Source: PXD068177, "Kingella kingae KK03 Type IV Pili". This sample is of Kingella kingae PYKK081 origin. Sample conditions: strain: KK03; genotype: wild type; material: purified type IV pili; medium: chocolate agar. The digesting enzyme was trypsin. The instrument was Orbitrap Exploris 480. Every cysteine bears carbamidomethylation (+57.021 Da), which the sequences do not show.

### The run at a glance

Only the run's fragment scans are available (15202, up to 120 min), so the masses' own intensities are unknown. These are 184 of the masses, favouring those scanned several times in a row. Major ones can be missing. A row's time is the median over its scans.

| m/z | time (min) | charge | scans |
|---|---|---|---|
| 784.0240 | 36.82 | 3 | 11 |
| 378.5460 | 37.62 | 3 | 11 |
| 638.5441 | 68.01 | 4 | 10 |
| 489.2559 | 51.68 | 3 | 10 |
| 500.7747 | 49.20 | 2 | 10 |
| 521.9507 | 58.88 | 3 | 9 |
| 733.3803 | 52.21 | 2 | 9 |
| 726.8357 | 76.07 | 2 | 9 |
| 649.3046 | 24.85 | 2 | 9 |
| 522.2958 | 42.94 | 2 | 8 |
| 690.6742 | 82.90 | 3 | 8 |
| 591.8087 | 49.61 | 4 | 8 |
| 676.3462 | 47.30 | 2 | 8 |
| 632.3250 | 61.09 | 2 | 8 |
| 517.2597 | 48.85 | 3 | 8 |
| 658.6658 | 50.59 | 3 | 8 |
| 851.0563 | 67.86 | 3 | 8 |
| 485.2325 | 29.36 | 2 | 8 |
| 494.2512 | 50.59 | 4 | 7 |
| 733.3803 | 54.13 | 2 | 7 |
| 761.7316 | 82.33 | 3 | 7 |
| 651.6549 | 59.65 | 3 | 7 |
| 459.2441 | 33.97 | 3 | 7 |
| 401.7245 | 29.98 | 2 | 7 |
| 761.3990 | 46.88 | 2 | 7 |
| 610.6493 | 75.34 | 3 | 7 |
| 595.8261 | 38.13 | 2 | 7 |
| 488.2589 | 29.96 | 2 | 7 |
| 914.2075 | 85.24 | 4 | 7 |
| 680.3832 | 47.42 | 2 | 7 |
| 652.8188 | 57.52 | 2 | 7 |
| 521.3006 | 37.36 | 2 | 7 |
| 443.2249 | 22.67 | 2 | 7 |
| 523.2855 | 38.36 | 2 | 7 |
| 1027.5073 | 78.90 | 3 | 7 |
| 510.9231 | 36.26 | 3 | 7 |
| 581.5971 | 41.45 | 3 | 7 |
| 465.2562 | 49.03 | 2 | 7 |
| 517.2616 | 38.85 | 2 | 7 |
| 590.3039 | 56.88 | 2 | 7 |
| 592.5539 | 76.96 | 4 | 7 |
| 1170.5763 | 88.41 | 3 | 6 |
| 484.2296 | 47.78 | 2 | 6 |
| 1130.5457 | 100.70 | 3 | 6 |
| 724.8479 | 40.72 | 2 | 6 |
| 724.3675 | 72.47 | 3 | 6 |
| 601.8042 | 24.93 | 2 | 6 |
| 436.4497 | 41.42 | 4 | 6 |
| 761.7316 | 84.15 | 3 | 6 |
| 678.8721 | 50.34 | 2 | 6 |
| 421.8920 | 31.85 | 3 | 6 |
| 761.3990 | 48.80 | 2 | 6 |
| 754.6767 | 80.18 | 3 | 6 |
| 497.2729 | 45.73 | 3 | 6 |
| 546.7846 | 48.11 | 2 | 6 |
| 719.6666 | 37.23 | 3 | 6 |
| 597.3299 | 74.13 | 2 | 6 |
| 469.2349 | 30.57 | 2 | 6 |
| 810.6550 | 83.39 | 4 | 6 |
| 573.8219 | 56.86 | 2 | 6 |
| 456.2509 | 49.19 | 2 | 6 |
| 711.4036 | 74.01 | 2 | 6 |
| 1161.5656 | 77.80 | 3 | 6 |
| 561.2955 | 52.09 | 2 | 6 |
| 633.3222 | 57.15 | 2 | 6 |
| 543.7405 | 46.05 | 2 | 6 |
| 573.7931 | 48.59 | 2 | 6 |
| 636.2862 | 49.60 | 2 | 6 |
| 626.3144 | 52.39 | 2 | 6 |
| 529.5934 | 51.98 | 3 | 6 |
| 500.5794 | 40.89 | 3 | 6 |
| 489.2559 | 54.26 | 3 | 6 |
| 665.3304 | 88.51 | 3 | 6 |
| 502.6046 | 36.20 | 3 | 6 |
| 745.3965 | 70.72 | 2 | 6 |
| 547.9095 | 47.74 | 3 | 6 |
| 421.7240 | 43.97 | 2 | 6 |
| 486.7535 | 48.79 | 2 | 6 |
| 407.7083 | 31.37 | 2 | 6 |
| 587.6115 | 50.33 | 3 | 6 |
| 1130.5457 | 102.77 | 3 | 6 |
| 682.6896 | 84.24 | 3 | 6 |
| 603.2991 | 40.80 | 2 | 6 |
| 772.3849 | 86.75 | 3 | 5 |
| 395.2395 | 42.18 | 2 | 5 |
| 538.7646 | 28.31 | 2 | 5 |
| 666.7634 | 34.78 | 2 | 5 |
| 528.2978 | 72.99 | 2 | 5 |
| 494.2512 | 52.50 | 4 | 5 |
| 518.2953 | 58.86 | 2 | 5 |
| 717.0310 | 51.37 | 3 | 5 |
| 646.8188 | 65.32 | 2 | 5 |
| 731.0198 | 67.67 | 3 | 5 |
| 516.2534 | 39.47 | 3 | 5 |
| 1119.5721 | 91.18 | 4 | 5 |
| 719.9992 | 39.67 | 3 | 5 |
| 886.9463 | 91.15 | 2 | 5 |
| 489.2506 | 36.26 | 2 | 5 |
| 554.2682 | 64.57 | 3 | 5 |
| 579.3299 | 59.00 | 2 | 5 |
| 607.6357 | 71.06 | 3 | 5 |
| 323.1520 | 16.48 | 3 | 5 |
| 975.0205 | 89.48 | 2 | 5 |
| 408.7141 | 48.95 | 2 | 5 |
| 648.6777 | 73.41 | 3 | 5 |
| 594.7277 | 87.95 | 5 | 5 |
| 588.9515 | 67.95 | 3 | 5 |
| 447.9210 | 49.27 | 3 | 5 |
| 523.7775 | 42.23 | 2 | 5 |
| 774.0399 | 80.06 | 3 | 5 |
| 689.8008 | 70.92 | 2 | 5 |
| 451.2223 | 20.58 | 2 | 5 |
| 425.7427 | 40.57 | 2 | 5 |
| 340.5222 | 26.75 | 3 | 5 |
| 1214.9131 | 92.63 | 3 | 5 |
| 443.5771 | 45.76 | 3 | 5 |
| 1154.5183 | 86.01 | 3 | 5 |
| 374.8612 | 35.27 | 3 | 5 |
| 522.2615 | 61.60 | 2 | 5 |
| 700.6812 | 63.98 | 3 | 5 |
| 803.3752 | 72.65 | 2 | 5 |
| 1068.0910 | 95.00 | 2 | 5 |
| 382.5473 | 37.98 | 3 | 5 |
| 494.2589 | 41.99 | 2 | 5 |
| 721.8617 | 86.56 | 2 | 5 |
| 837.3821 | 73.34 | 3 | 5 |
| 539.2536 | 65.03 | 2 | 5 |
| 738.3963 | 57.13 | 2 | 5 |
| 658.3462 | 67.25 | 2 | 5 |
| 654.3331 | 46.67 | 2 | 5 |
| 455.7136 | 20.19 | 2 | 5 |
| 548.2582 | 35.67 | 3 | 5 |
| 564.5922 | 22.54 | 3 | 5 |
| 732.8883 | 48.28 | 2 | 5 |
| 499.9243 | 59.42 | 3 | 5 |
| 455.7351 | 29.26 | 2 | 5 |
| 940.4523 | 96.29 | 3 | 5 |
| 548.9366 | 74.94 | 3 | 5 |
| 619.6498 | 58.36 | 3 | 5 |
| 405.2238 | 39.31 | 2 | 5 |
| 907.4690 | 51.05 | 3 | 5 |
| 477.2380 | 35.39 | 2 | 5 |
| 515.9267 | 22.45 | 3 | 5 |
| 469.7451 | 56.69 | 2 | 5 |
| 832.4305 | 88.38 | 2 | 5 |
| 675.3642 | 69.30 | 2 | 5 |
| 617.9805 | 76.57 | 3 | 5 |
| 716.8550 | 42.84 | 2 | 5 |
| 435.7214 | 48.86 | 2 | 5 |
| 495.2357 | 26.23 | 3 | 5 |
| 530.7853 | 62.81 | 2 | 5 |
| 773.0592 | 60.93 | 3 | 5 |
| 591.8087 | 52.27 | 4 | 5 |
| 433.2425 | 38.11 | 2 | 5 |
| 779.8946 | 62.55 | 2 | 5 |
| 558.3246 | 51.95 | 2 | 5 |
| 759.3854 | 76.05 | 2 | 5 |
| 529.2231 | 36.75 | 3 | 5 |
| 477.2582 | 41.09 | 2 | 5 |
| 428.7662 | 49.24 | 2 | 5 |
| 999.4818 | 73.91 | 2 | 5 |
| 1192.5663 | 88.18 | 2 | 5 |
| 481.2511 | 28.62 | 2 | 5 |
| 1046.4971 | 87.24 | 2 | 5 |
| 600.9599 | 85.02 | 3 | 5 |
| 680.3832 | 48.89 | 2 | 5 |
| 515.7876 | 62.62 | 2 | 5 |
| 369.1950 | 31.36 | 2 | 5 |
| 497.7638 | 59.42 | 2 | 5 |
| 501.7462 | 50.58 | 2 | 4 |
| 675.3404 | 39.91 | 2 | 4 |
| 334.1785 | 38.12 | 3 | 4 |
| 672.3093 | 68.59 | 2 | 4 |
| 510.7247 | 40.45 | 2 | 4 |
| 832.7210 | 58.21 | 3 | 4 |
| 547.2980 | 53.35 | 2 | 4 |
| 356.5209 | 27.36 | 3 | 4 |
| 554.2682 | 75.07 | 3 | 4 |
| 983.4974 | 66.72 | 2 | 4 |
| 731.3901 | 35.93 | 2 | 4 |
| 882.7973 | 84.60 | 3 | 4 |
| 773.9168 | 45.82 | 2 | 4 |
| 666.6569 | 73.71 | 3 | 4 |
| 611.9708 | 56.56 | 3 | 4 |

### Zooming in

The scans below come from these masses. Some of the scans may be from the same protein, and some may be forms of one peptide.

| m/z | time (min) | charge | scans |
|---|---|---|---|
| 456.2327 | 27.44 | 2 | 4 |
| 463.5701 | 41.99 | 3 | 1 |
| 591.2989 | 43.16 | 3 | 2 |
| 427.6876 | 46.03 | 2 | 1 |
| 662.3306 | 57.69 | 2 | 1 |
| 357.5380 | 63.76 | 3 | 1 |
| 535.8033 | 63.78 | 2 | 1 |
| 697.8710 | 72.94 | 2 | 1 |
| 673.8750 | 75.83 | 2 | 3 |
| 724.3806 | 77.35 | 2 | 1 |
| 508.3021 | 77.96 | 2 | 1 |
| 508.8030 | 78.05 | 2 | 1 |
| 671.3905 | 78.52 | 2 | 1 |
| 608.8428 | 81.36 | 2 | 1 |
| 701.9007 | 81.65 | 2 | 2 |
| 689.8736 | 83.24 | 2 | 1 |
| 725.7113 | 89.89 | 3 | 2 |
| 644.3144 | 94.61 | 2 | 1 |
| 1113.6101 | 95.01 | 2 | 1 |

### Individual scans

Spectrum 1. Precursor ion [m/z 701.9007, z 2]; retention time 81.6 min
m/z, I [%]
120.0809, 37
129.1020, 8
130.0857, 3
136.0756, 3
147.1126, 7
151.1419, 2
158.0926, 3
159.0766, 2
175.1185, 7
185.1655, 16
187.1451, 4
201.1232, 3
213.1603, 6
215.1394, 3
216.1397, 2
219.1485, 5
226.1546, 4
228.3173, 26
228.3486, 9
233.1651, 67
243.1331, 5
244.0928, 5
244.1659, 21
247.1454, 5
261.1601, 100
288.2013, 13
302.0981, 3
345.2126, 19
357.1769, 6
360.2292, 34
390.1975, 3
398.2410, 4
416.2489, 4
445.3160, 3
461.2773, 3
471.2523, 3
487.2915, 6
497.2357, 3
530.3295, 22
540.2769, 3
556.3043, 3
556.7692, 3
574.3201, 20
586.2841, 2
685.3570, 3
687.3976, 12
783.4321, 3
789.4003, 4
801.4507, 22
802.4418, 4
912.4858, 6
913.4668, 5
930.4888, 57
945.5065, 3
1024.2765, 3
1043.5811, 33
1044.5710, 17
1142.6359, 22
Ions assigned: y1 at 147.1126 | y2 at 244.1659 | y3 at 345.2126 | y4 at 416.2489 | y5 at 487.2915 | y6 at 574.3201 | y7 at 687.3976 | y8 at 801.4507 | y9 at 930.4888 | y10 at 1043.5811 | y11 at 1142.6359 | b2 at 261.1601 | b3 at 360.2292 | y1-H2O at 129.1020 | y1-NH3 at 130.0857 | y2-H2O at 226.1546 | y4-H2O at 398.2410 | y6-H2O at 556.3043 | y8-H2O at 783.4321 | y9-H2O at 912.4858 | y9-NH3 at 913.4668 | a2 at 233.1651 | SA internal at 159.0766 | VI-CO internal at 185.1655 | LS internal at 201.1232 | VI internal at 213.1603 | IE-CO internal at 215.1394 | FV-CO internal at 219.1485 | IE internal at 243.1331 | EN internal at 244.0928 | FV internal at 247.1454 | IEN internal at 357.1769 | Imm-F at 120.0809
Peptide candidates:
* LFVIENLSAATPK, probability 0.99
From: Large ribosomal subunit protein uL4 (rplD, A0AAX2J213)

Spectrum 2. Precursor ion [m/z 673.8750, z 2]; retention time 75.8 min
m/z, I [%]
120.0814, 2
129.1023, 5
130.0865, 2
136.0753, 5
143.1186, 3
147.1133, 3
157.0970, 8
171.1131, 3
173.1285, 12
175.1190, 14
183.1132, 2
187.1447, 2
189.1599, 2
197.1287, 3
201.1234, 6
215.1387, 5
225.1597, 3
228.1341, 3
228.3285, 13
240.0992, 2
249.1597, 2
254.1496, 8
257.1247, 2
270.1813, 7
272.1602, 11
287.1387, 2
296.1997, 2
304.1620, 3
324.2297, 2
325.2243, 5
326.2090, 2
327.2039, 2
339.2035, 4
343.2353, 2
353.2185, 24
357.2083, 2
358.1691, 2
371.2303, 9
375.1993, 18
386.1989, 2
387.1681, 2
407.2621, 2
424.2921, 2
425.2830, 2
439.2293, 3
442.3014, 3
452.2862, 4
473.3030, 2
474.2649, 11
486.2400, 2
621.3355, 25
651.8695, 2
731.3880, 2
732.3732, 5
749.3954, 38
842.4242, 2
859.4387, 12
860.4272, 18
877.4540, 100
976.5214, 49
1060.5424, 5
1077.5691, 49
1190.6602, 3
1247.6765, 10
Ions assigned: y1 at 175.1190 | y2 at 304.1620 | y3 at 375.1993 | y4 at 474.2649 | y5 at 621.3355 | y6 at 749.3954 | y7 at 877.4540 | y7²⁺ at 439.2293 | y8 at 976.5214 | y9 at 1077.5691 | y10 at 1190.6602 | y11 at 1247.6765 | b2 at 157.0970 | b3 at 270.1813 | b4 at 371.2303 | y2-NH3 at 287.1387 | y3-NH3 at 358.1691 | y6-H2O at 731.3880 | y6-NH3 at 732.3732 | y7-H2O at 859.4387 | y7-NH3 at 860.4272 | y9-NH3 at 1060.5424 | b4-H2O at 353.2185 | b5-H2O at 452.2862 | a2 at 129.1023 | a4 at 343.2353 | GL-CO internal at 143.1186 | GL internal at 171.1131 | TV-CO internal at 173.1285 | TV-H2O internal at 183.1132 | LT-CO internal at 187.1447 | LT-H2O internal at 197.1287 | TV internal at 201.1234 | LT internal at 215.1387 | VQ internal at 228.1341 | GLT-H2O internal at 254.1496 | QQ internal at 257.1247 | GLT internal at 272.1602 | Imm-F at 120.0814
Peptide candidates:
* VGLTVQQFVAER, probability 0.99
From: Lipoprotein (NCTC10529_01511, A0AAX2J5E4)

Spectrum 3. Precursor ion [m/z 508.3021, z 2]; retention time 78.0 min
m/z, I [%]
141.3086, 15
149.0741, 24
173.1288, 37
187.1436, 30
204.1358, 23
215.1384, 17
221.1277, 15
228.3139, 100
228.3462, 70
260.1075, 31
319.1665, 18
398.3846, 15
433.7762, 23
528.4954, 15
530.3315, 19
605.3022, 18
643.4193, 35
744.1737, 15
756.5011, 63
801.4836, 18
Ions assigned: y4 at 530.3315 | y5 at 643.4193 | y6 at 756.5011 | b2 at 260.1075 | y7-H2O²⁺ at 433.7762
Peptide candidates:
* MQIILLER, probability 0.90
From: Large ribosomal subunit protein bL9 (rplI, A0AAX2J5B7)

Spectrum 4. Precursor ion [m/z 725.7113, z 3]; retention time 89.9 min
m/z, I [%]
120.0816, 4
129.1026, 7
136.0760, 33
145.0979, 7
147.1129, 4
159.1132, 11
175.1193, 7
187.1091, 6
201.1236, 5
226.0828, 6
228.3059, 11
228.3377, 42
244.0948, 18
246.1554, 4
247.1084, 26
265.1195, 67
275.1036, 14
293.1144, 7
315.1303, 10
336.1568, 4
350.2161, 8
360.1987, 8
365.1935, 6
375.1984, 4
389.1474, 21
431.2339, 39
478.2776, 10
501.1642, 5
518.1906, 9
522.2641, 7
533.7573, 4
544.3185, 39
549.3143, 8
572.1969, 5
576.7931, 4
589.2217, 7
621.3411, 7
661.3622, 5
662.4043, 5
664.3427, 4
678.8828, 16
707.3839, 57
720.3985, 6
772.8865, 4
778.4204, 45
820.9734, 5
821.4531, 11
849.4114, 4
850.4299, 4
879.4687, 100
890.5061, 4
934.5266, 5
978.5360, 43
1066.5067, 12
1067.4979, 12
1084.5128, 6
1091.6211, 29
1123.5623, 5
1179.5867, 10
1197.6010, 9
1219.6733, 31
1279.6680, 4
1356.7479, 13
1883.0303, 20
Ions assigned: y1 at 175.1193 | y2 at 246.1554 | y3 at 360.1987 | y4 at 431.2339 | y5 at 544.3185 | y6 at 707.3839 | y7 at 778.4204 | y8 at 879.4687 | y9 at 978.5360 | y10 at 1091.6211 | y11 at 1219.6733 | y12 at 1356.7479 | y12²⁺ at 678.8828 | y17 at 1883.0303 | b2 at 293.1144 | b9 at 1084.5128 | b10 at 1197.6010 | b2-H2O at 275.1036 | b3-H2O at 389.1474 | b4-H2O at 518.1906 | b5-H2O at 589.2217 | b9-H2O at 1066.5067 | b9-NH3 at 1067.4979 | b9-H2O²⁺ at 533.7573 | b10-H2O at 1179.5867 | a2 at 265.1195 | VT internal at 201.1236 | NE-H2O internal at 226.0828 | NE internal at 244.0948 | NEA internal at 315.1303 | TAY internal at 336.1568 | LVH internal at 350.2161 | VHQ internal at 365.1935 | LVHQ internal at 478.2776 | Imm-Y at 136.0760
Peptide candidates:
* EYNEALVHQLVTAYLANAR, probability 0.99
From: Large ribosomal subunit protein uL4 (rplD, A0AAX2J213)

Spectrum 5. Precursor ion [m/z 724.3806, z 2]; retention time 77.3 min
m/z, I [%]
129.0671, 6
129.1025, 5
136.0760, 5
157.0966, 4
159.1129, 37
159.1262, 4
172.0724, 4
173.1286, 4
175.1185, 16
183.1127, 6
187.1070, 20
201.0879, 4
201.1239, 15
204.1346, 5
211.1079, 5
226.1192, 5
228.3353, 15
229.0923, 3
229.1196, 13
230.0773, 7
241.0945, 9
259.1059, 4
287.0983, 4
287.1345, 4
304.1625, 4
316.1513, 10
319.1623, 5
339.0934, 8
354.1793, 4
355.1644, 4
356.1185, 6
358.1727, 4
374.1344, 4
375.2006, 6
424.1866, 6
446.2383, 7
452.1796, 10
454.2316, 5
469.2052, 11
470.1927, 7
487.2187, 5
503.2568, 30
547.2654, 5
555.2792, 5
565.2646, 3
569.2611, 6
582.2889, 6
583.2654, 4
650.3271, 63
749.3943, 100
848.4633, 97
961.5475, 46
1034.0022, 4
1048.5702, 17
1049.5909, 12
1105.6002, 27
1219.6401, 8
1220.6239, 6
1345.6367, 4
Ions assigned: y1 at 175.1185 | y2 at 304.1625 | y3 at 375.2006 | y4 at 446.2383 | y5 at 503.2568 | y6 at 650.3271 | y7 at 749.3943 | y8 at 848.4633 | y9 at 961.5475 | y10 at 1048.5702 | y11 at 1105.6002 | y12 at 1219.6401 | b2 at 229.1196 | b5 at 487.2187 | y2-NH3 at 287.1345 | y3-NH3 at 358.1727 | b2-H2O at 211.1079 | b5-H2O at 469.2052 | b5-NH3 at 470.1927 | b6-H2O at 582.2889 | b6-NH3 at 583.2654 | a2 at 201.1239 | GA internal at 129.0671 | NG internal at 172.0724 | AE internal at 201.0879 | DN internal at 230.0773 | NGS-H2O internal at 241.0945 | NGS internal at 259.1059 | DNG internal at 287.0983
Peptide candidates:
* LDNGSLVVFGAAER, probability 0.99
From: Lipoprotein (NCTC10529_01511, A0AAX2J5E4)

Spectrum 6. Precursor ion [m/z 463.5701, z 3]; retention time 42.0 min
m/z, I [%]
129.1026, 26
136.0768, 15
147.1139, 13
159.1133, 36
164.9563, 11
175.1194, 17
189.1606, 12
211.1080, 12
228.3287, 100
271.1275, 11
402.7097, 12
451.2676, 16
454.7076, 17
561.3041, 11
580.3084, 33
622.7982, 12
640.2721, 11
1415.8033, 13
Ions assigned: y1 at 175.1194 | y3 at 451.2676 | y4 at 580.3084 | Imm-Y at 136.0768
Peptide candidates:
* KWHEEVEIYR, probability 0.90
From: Apolipoprotein A-I (APOA1, P15497, Bos taurus), a common contaminant

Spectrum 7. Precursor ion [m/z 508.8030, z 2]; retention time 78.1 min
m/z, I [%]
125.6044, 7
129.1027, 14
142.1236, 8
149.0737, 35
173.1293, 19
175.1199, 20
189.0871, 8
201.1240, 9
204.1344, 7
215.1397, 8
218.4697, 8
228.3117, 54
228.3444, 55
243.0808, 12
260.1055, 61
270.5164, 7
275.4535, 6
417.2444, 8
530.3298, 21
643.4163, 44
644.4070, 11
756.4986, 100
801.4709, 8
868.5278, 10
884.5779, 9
Ions assigned: y1 at 175.1199 | y3 at 417.2444 | y4 at 530.3298 | y5 at 643.4163 | y6 at 756.4986 | b2 at 260.1055 | b2-NH3 at 243.0808
Peptide candidates:
* MQIILLER as its M+1 isotope, probability 0.99
From: Large ribosomal subunit protein bL9 (rplI, A0AAX2J5B7)

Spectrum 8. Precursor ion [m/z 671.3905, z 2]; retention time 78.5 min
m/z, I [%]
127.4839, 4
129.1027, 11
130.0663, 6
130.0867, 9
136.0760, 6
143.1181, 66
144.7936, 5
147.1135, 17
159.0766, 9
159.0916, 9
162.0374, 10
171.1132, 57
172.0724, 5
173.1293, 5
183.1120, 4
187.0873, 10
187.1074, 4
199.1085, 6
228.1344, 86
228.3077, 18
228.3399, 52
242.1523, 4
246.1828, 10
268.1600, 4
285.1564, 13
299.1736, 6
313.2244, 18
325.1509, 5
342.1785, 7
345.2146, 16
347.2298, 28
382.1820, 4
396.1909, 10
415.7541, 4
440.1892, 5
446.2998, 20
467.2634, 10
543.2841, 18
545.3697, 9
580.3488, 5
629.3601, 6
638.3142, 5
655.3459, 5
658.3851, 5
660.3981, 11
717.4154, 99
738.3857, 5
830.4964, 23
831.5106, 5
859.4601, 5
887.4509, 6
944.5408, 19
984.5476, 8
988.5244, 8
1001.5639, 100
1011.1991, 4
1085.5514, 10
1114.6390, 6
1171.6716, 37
Ions assigned: y1 at 147.1135 | y2 at 246.1828 | y3 at 347.2298 | y4 at 446.2998 | y5 at 545.3697 | y6 at 660.3981 | y7 at 717.4154 | y8 at 830.4964 | y8²⁺ at 415.7541 | y9 at 944.5408 | y10 at 1001.5639 | y11 at 1114.6390 | y12 at 1171.6716 | b2 at 171.1132 | b3 at 228.1344 | y1-H2O at 129.1027 | y1-NH3 at 130.0867 | y10-NH3 at 984.5476 | a2 at 143.1181 | GN internal at 172.0724 | AGL internal at 242.1523 | LGN internal at 285.1564 | AGLG internal at 299.1736 | GLGN internal at 342.1785
Peptide candidates:
* VAGLGNLGDVVTVK, probability 0.99
From: Large ribosomal subunit protein bL9 (rplI, A0AAX2J5B7)

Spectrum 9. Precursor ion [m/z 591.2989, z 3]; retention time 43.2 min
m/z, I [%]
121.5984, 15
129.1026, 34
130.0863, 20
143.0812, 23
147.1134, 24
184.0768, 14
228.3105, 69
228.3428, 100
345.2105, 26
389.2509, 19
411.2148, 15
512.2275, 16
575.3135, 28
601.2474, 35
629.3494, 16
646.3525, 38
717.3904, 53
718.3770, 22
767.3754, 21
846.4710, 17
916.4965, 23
Ions assigned: y1 at 147.1134 | y3 at 389.2509 | y5 at 575.3135 | y6 at 646.3525 | y7 at 717.3904 | y9 at 916.4965 | b2 at 143.0812 | y1-H2O at 129.1026 | y1-NH3 at 130.0863 | PSESEA internal at 601.2474
Peptide candidates:
* AAPSESEALAQAAADNKK, probability 0.90
From: Lipoprotein (NCTC10529_01511, A0AAX2J5E4)

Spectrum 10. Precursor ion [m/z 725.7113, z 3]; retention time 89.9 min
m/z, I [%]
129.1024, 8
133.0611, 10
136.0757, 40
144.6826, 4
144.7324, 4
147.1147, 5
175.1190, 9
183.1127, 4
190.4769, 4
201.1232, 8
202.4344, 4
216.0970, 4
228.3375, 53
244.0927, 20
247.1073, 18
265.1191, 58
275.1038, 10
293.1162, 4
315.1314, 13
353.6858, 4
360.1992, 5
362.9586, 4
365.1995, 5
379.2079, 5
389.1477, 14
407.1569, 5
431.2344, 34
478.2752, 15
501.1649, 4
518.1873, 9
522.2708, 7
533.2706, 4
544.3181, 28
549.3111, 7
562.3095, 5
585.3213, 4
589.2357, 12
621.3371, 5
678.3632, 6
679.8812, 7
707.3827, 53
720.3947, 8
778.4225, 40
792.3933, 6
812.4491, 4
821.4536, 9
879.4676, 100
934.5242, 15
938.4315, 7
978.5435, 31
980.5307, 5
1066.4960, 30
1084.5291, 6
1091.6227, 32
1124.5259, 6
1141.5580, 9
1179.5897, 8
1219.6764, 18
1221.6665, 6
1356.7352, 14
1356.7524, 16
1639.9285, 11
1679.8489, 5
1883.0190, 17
The same precursor as scan 4 and at about the same time. The peaks in common include scan 4's y6, y7, y8, y9, y10, y11, y12 and y17.
Ions assigned: y1 at 175.1190 | y3 at 360.1992 | y4 at 431.2344 | y5 at 544.3181 | y6 at 707.3827 | y7 at 778.4225 | y8 at 879.4676 | y9 at 978.5435 | y10 at 1091.6227 | y11 at 1219.6764 | y12 at 1356.7352 | y15 at 1639.9285 | y17 at 1883.0190 | b2 at 293.1162 | b3 at 407.1569 | b2-H2O at 275.1038 | b3-H2O at 389.1477 | b4-H2O at 518.1873 | b8-H2O at 938.4315 | b9-H2O at 1066.4960 | b10-H2O at 1179.5897 | a2 at 265.1191 | VT-H2O internal at 183.1127 | VT internal at 201.1232 | NE-CO internal at 216.0970 | NE internal at 244.0927 | NEA internal at 315.1314 | HQL internal at 379.2079 | LVHQ internal at 478.2752 | Imm-Y at 136.0757
Peptide candidates:
* EYNEALVHQLVTAYLANAR, probability 0.99
From: Large ribosomal subunit protein uL4 (rplD, A0AAX2J213)
Likely also present: GSSVHSLTVTDGVITVVFNNK, 3+, precursor 725.39. Ions: y1 at 147.1147 | y4 at 522.2708 | y5 at 621.3371 | y7 at 821.4536 | b11 at 1084.5291

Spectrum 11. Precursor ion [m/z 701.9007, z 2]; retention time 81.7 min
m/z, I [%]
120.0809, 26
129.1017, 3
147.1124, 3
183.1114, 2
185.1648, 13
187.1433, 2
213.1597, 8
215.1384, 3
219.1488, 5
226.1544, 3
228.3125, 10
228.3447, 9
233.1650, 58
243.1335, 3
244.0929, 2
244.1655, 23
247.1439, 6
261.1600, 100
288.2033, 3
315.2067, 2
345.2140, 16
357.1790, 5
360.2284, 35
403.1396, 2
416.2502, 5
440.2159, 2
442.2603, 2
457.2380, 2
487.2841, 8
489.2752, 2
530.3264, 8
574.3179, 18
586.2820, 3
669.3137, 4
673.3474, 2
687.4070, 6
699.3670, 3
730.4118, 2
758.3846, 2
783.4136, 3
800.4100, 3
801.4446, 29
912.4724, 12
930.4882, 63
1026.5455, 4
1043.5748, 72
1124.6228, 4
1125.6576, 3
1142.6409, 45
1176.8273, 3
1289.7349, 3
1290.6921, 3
Same precursor as scan 1 and at about the same time. Recurring here: that scan's y4, y5, y6, y7, y8, y9, y10 and y11.
Ions assigned: y1 at 147.1124 | y2 at 244.1655 | y3 at 345.2140 | y4 at 416.2502 | y5 at 487.2841 | y6 at 574.3179 | y7 at 687.4070 | y8 at 801.4446 | y9 at 930.4882 | y10 at 1043.5748 | y11 at 1142.6409 | b2 at 261.1600 | b3 at 360.2284 | y1-H2O at 129.1017 | y2-H2O at 226.1544 | y9-H2O at 912.4724 | y9-NH3²⁺ at 457.2380 | y10-NH3 at 1026.5455 | y11-H2O at 1124.6228 | b6-NH3 at 699.3670 | a2 at 233.1650 | VI-CO internal at 185.1648 | VI internal at 213.1597 | IE-CO internal at 215.1384 | FV-CO internal at 219.1488 | IE internal at 243.1335 | EN internal at 244.0929 | FV internal at 247.1439 | IEN internal at 357.1790 | Imm-F at 120.0809
Peptide candidates:
* LFVIENLSAATPK, probability 0.99
From: Large ribosomal subunit protein uL4 (rplD, A0AAX2J213)

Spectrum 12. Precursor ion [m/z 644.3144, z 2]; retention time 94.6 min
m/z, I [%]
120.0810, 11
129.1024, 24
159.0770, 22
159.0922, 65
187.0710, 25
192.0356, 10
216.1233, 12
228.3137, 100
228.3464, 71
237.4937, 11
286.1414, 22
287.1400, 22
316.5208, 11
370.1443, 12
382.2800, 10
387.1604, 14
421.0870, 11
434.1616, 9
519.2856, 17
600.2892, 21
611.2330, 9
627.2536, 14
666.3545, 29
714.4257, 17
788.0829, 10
Ions assigned: none made
Peptide candidates: no peptide assigned

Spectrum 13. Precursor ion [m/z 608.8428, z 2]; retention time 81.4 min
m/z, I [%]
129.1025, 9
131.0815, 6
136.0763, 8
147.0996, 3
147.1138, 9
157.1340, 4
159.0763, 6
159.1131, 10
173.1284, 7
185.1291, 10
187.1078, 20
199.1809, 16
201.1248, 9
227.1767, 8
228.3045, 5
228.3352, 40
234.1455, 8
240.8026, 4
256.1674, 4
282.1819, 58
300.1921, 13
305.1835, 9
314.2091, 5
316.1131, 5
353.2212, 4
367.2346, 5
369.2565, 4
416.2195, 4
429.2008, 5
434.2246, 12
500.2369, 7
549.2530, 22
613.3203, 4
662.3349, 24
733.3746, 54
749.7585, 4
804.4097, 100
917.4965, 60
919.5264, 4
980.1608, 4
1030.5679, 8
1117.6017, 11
Ions assigned: y1 at 147.1138 | y2 at 234.1455 | y3 at 305.1835 | y4 at 434.2246 | y5 at 549.2530 | y6 at 662.3349 | y7 at 733.3746 | y8 at 804.4097 | y9 at 917.4965 | y10 at 1030.5679 | y11 at 1117.6017 | b2 at 187.1078 | b3 at 300.1921 | y1-H2O at 129.1025 | y4-H2O at 416.2195 | b3-H2O at 282.1819 | a2 at 159.1131 | AS-CO internal at 131.0815 | LA-CO internal at 157.1340 | AS internal at 159.0763 | SI-CO internal at 173.1284 | LA internal at 185.1291 | IL-CO internal at 199.1809 | SI internal at 201.1248 | IL internal at 227.1767 | LAA internal at 256.1674 | SIL internal at 314.2091 | DEA internal at 316.1131 | AIDE internal at 429.2008
Peptide candidates:
* VSILAAIDEASK, probability 0.99
From: Apolipoprotein A-I (APOA1, P15497, Bos taurus), a common contaminant

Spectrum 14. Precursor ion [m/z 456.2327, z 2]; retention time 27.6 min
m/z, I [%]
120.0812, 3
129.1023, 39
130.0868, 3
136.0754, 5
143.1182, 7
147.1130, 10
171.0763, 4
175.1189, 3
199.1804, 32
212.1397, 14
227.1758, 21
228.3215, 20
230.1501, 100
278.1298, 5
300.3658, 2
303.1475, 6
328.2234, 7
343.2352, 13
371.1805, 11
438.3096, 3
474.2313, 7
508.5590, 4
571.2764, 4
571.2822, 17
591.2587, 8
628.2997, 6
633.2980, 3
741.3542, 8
Ions assigned: none made
Peptide candidates: no confident match

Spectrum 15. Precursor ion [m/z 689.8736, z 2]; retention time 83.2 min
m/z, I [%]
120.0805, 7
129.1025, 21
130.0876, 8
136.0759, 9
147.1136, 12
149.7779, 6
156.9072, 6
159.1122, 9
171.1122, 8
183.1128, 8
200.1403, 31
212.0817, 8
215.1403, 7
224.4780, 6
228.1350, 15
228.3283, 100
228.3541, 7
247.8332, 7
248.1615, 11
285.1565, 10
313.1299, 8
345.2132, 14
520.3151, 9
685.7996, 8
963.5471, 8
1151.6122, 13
Ions assigned: y1 at 147.1136 | y2 at 248.1615 | y8 at 963.5471 | y10 at 1151.6122 | b2 at 228.1350 | b3 at 285.1565 | y1-H2O at 129.1025 | y1-NH3 at 130.0876 | y6-NH3²⁺ at 345.2132 | a2 at 200.1403 | Imm-F at 120.0805
Peptide candidates:
* NLGMEQVLFVTK, probability 0.90
From: Large ribosomal subunit protein uL4 (rplD, A0AAX2J213)

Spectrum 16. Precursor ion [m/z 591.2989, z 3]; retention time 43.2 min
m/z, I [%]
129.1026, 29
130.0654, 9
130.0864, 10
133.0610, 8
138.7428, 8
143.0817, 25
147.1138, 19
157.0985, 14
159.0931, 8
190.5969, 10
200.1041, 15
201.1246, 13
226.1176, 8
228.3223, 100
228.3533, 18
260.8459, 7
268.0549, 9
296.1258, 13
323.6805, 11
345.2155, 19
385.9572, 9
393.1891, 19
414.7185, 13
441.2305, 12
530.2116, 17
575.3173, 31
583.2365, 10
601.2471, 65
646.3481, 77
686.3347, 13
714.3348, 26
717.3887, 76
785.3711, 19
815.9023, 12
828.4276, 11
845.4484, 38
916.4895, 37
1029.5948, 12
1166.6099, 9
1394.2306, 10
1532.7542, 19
The same precursor as scan 9 and at about the same time. Shared peaks include that scan's b2, y1, y5, y6, y7 and y9.
Ions assigned: y1 at 147.1138 | y5 at 575.3173 | y6 at 646.3481 | y6²⁺ at 323.6805 | y7 at 717.3887 | y8 at 845.4484 | y9 at 916.4895 | y15 at 1532.7542 | b2 at 143.0817 | y1-H2O at 129.1026 | y1-NH3 at 130.0864 | y8-NH3 at 828.4276 | y8-NH3²⁺ at 414.7185 | AQ internal at 200.1041 | PSESE internal at 530.2116 | PSESEA internal at 601.2471
Peptide candidates:
* AAPSESEALAQAAADNKK, probability 0.90
From: Lipoprotein (NCTC10529_01511, A0AAX2J5E4)

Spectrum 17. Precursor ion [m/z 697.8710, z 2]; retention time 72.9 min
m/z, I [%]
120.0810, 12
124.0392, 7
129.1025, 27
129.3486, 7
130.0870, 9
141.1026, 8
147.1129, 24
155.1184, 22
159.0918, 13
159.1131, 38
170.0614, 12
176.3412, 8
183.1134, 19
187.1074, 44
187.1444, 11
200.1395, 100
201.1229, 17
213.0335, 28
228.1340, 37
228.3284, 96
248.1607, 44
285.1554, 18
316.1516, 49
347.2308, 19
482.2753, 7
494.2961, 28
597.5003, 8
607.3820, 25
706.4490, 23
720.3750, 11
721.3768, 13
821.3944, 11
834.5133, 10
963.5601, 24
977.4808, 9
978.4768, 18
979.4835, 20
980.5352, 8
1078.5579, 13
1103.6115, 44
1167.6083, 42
Against scan 15, this peptide measures about 15.99 Da heavier. The peaks in common include that scan's b2, b3, y1, y2 and y8. Shifted by that mass: scan 15's y10 to 1167.6083.
Ions assigned: y1 at 147.1129 | y2 at 248.1607 | y3 at 347.2308 | y4 at 494.2961 | y5 at 607.3820 | y6 at 706.4490 | y7 at 834.5133 | y8 at 963.5601 | y8²⁺ at 482.2753 | y10 at 1167.6083 | b2 at 228.1340 | b3 at 285.1554 | y1-H2O at 129.1025 | y1-NH3 at 130.0870 | y10-CH4SO at 1103.6115 | a2 at 200.1395 | VT-H2O internal at 183.1134 | VT internal at 201.1229 | Imm-F at 120.0810
Peptide candidates:
* NLGM(ox)EQVLFVTK, probability 0.99
From: Large ribosomal subunit protein uL4 (rplD, A0AAX2J213)

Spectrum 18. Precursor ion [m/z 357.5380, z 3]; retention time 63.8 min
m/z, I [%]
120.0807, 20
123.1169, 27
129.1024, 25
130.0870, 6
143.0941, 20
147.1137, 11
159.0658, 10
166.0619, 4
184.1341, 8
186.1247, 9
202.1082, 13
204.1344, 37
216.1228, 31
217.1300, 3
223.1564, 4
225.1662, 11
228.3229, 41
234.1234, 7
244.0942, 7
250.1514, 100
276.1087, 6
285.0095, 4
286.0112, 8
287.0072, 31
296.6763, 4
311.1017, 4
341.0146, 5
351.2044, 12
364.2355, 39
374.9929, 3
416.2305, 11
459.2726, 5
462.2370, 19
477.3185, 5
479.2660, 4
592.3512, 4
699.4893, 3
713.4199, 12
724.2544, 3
Ions assigned: y1 at 147.1137 | y2 at 204.1344 | y3 at 351.2044 | y4 at 479.2660 | b3 at 364.2355 | b4 at 477.3185 | b5 at 592.3512 | b5²⁺ at 296.6763 | y1-H2O at 129.1024 | y1-NH3 at 130.0870 | y2-H2O at 186.1247 | y4-NH3 at 462.2370 | a2 at 223.1564 | Imm-F at 120.0807
Peptide candidates:
* LHLLDQFGK, probability 0.99
From: Lipoprotein (NCTC10529_01511, A0AAX2J5E4)

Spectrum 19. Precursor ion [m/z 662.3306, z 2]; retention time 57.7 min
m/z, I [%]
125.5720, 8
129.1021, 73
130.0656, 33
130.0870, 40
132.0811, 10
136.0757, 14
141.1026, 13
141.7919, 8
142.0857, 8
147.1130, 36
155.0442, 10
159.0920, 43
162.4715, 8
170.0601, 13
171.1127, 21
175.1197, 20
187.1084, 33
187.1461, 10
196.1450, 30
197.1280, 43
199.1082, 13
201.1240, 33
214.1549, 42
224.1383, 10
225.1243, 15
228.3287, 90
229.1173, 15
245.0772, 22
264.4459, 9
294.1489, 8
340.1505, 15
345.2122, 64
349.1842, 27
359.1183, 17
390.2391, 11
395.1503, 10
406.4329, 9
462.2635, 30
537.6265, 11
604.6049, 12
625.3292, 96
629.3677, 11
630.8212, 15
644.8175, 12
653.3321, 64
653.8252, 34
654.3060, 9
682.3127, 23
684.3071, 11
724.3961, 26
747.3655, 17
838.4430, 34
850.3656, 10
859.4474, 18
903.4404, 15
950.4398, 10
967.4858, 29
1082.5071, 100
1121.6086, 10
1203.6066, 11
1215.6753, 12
Ions assigned: y1 at 175.1197 | y3 at 349.1842 | y4 at 462.2635 | y5 at 625.3292 | y6 at 724.3961 | y7 at 838.4430 | y8 at 967.4858 | y9 at 1082.5071 | y8-NH3 at 950.4398 | b2-H2O at 224.1383 | b2-NH3 at 225.1243 | b3-NH3 at 340.1505 | b6-NH3 at 682.3127 | a2 at 214.1549 | p-H2O²⁺ at 653.3321 | p-NH3²⁺ at 653.8252 | DEN internal at 359.1183 | Imm-Y at 136.0757
Peptide candidates:
* QLDENVYLSSR, probability 0.99
From: Large ribosomal subunit protein uL4 (rplD, A0AAX2J213)

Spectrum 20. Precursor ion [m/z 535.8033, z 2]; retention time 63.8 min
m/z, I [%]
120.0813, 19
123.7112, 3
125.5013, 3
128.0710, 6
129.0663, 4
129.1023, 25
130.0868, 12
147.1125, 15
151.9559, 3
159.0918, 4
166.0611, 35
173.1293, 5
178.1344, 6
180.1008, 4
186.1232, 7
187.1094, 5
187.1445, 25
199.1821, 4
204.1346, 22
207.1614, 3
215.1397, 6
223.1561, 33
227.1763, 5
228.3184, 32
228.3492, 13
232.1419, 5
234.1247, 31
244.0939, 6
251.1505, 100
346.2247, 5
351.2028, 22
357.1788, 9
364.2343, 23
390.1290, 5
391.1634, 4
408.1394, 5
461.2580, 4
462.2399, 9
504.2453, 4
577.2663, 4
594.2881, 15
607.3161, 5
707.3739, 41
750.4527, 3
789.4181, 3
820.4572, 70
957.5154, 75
Same neutral mass as scan 18, at another charge and at about the same time. Recurring here: that scan's b3, y1, y2 and y3.
Ions assigned: y1 at 147.1125 | y2 at 204.1346 | y3 at 351.2028 | y5 at 594.2881 | y6 at 707.3739 | y7 at 820.4572 | y8 at 957.5154 | b2 at 251.1505 | b3 at 364.2343 | y1-H2O at 129.1023 | y1-NH3 at 130.0868 | y2-H2O at 186.1232 | y2-NH3 at 187.1094 | y4-NH3 at 462.2399 | y5-NH3 at 577.2663 | b3-H2O at 346.2247 | a2 at 223.1561 | LL-CO internal at 199.1821 | LL internal at 227.1763 | DQ internal at 244.0939 | LDQ internal at 357.1788 | DQF internal at 391.1634 | LDQF internal at 504.2453 | Imm-F at 120.0813
Peptide candidates:
* LHLLDQFGK, probability 0.99
From: Lipoprotein (NCTC10529_01511, A0AAX2J5E4)

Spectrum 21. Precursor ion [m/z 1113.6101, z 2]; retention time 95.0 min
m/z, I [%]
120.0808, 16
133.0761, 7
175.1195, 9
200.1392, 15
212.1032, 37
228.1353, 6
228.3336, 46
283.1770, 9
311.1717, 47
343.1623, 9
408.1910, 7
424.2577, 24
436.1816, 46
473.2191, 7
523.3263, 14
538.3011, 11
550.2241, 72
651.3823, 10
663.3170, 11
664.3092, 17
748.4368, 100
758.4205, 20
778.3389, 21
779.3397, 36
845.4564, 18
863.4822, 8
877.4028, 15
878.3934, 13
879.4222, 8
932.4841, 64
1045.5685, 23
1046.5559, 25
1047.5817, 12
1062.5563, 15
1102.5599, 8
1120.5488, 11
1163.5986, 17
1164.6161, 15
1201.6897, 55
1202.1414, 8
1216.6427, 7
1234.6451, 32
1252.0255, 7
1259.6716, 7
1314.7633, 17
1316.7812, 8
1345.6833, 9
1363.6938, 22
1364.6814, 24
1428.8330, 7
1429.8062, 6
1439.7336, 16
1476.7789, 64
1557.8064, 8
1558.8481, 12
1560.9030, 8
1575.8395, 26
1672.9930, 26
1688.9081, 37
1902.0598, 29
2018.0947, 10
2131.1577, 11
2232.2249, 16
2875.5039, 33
Ions assigned: y1 at 175.1195 | y6 at 748.4368 | y9 at 1062.5563 | y10 at 1163.5986 | y11 at 1234.6451 | y12 at 1363.6938 | y13 at 1476.7789 | y15 at 1688.9081 | y17 at 1902.0598 | b2 at 228.1353 | b5 at 538.3011 | b6 at 651.3823 | b15 at 1575.8395 | y7-H2O at 845.4564 | y11-H2O at 1216.6427 | y12-H2O at 1345.6833 | y19-H2O²⁺ at 1047.5817 | b15-H2O at 1557.8064 | a2 at 200.1392 | PNV internal at 311.1717 | LPNV internal at 424.2577 | PNVLV internal at 523.3263
Peptide candidates:
* NLPNVLVLEATQADPYSLLR, probability 0.98
From: Large ribosomal subunit protein uL4 (rplD, A0AAX2J213)

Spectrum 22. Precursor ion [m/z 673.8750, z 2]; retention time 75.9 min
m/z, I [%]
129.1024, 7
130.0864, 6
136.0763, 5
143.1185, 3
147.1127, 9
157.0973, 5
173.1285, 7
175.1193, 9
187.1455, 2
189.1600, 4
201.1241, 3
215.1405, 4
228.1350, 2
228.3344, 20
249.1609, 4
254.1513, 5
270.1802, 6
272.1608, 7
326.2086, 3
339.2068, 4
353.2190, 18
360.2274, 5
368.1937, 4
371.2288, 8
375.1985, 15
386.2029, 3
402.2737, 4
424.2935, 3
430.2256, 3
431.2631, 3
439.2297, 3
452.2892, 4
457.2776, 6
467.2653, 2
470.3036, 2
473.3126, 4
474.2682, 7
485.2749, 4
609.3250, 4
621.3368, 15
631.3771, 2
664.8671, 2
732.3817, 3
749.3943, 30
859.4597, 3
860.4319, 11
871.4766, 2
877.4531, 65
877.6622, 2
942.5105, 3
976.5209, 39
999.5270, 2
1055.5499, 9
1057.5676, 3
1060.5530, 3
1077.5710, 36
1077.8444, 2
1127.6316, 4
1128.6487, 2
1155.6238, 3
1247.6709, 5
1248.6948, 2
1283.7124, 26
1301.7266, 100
Same precursor as scan 2 and at about the same time. Recurring here: scan 2's y4, y5, y6, y7, y7²⁺, y8, y9 and y11.
Ions assigned: y1 at 175.1193 | y3 at 375.1985 | y4 at 474.2682 | y5 at 621.3368 | y6 at 749.3943 | y7 at 877.4531 | y7²⁺ at 439.2297 | y8 at 976.5209 | y9 at 1077.5710 | y11 at 1247.6709 | b2 at 157.0973 | b3 at 270.1802 | b4 at 371.2288 | y7-NH3 at 860.4319 | y7-H2O²⁺ at 430.2256 | b4-H2O at 353.2190 | b5-H2O at 452.2892 | a2 at 129.1024 | p-H2O²⁺ at 664.8671 | TV-CO internal at 173.1285 | LT-CO internal at 187.1455 | TV internal at 201.1241 | LT internal at 215.1405 | VQ internal at 228.1350 | GLT-H2O internal at 254.1513 | GLT internal at 272.1608
Peptide candidates:
* VGLTVQQFVAER, probability 0.99
From: Lipoprotein (NCTC10529_01511, A0AAX2J5E4)

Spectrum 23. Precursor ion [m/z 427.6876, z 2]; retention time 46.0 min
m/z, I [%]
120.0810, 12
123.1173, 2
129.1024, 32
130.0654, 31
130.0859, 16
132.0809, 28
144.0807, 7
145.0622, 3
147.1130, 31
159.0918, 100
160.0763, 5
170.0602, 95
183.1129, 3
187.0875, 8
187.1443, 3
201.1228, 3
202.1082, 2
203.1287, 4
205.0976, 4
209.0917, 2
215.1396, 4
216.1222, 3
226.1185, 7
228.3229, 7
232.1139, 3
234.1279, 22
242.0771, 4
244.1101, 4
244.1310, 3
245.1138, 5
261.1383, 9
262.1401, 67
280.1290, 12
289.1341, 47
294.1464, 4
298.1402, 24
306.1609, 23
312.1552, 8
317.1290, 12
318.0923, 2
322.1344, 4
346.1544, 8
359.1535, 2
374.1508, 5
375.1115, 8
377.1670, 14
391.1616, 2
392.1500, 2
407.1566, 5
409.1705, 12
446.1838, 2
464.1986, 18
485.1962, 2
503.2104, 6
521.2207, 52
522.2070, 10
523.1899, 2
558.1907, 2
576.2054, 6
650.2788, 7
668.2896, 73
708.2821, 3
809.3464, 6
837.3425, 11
Ions assigned: y1 at 147.1130 | y2 at 262.1401 | y3 at 377.1670 | y4 at 464.1986 | y5 at 521.2207 | y6 at 668.2896 | y1-H2O at 129.1024 | y1-NH3 at 130.0859 | y2-H2O at 244.1310 | y2-NH3 at 245.1138 | y3-H2O at 359.1535 | y4-H2O at 446.1838 | y5-H2O at 503.2104 | y6-H2O at 650.2788 | a2 at 306.1609 | GS internal at 145.0622 | FG internal at 205.0976 | SDD internal at 318.0923 | FGSD internal at 407.1566 | Imm-F at 120.0810 | Imm-W at 159.0918
Peptide candidates:
* WFGSDDK, probability 0.99
From: Lipoprotein (NCTC10529_01511, A0AAX2J5E4)

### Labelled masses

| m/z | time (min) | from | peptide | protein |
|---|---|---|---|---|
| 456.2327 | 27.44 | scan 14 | not assigned | - |
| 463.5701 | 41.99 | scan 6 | KWHEEVEIYR | APOA1 of Bos taurus, a contaminant |
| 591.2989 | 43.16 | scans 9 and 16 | AAPSESEALAQAAADNKK | Lipoprotein (A0AAX2J5E4) |
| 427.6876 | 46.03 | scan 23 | WFGSDDK | Lipoprotein (A0AAX2J5E4) |
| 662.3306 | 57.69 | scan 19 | QLDENVYLSSR | rplD |
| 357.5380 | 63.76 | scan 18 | LHLLDQFGK | Lipoprotein (A0AAX2J5E4) |
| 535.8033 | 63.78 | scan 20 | LHLLDQFGK | Lipoprotein (A0AAX2J5E4) |
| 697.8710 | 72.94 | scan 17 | NLGM(ox)EQVLFVTK | rplD |
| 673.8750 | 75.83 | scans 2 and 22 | VGLTVQQFVAER | Lipoprotein (A0AAX2J5E4) |
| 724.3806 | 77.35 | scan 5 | LDNGSLVVFGAAER | Lipoprotein (A0AAX2J5E4) |
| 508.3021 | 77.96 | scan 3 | MQIILLER | rplI |
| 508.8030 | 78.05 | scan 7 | MQIILLER as its M+1 isotope | rplI |
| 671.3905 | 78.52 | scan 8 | VAGLGNLGDVVTVK | rplI |
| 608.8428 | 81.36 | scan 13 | VSILAAIDEASK | APOA1 of Bos taurus, a contaminant |
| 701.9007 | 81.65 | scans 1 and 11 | LFVIENLSAATPK | rplD |
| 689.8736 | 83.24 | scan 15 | NLGMEQVLFVTK | rplD |
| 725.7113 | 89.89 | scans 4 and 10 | EYNEALVHQLVTAYLANAR | rplD |
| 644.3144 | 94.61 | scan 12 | not assigned | - |
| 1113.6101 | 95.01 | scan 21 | NLPNVLVLEATQADPYSLLR | rplD |

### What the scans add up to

- Scans 1, 4, 10, 11, 15, 17, 19 and 21: 5 peptides of Large ribosomal subunit protein uL4 (rplD, A0AAX2J213). These scans cover residues 26-44, 123-135 and 145-187 of its 206 residues.
- Scans 2, 5, 9, 16, 18, 20, 22 and 23: 5 peptides of Lipoprotein (NCTC10529_01511, A0AAX2J5E4). These scans cover residues 248-261, 273-284, 291-308, 315-321 and 346-354 of its 373 residues.
- Scans 3, 7 and 8: 2 peptides of Large ribosomal subunit protein bL9 (rplI, A0AAX2J5B7). These scans cover residues 1-22 of its 150 residues.
- Scans 6 and 13: 2 peptides of Apolipoprotein A-I (APOA1, P15497, Bos taurus), a common contaminant. These scans cover residues 130-139 and 249-260 of its 265 residues.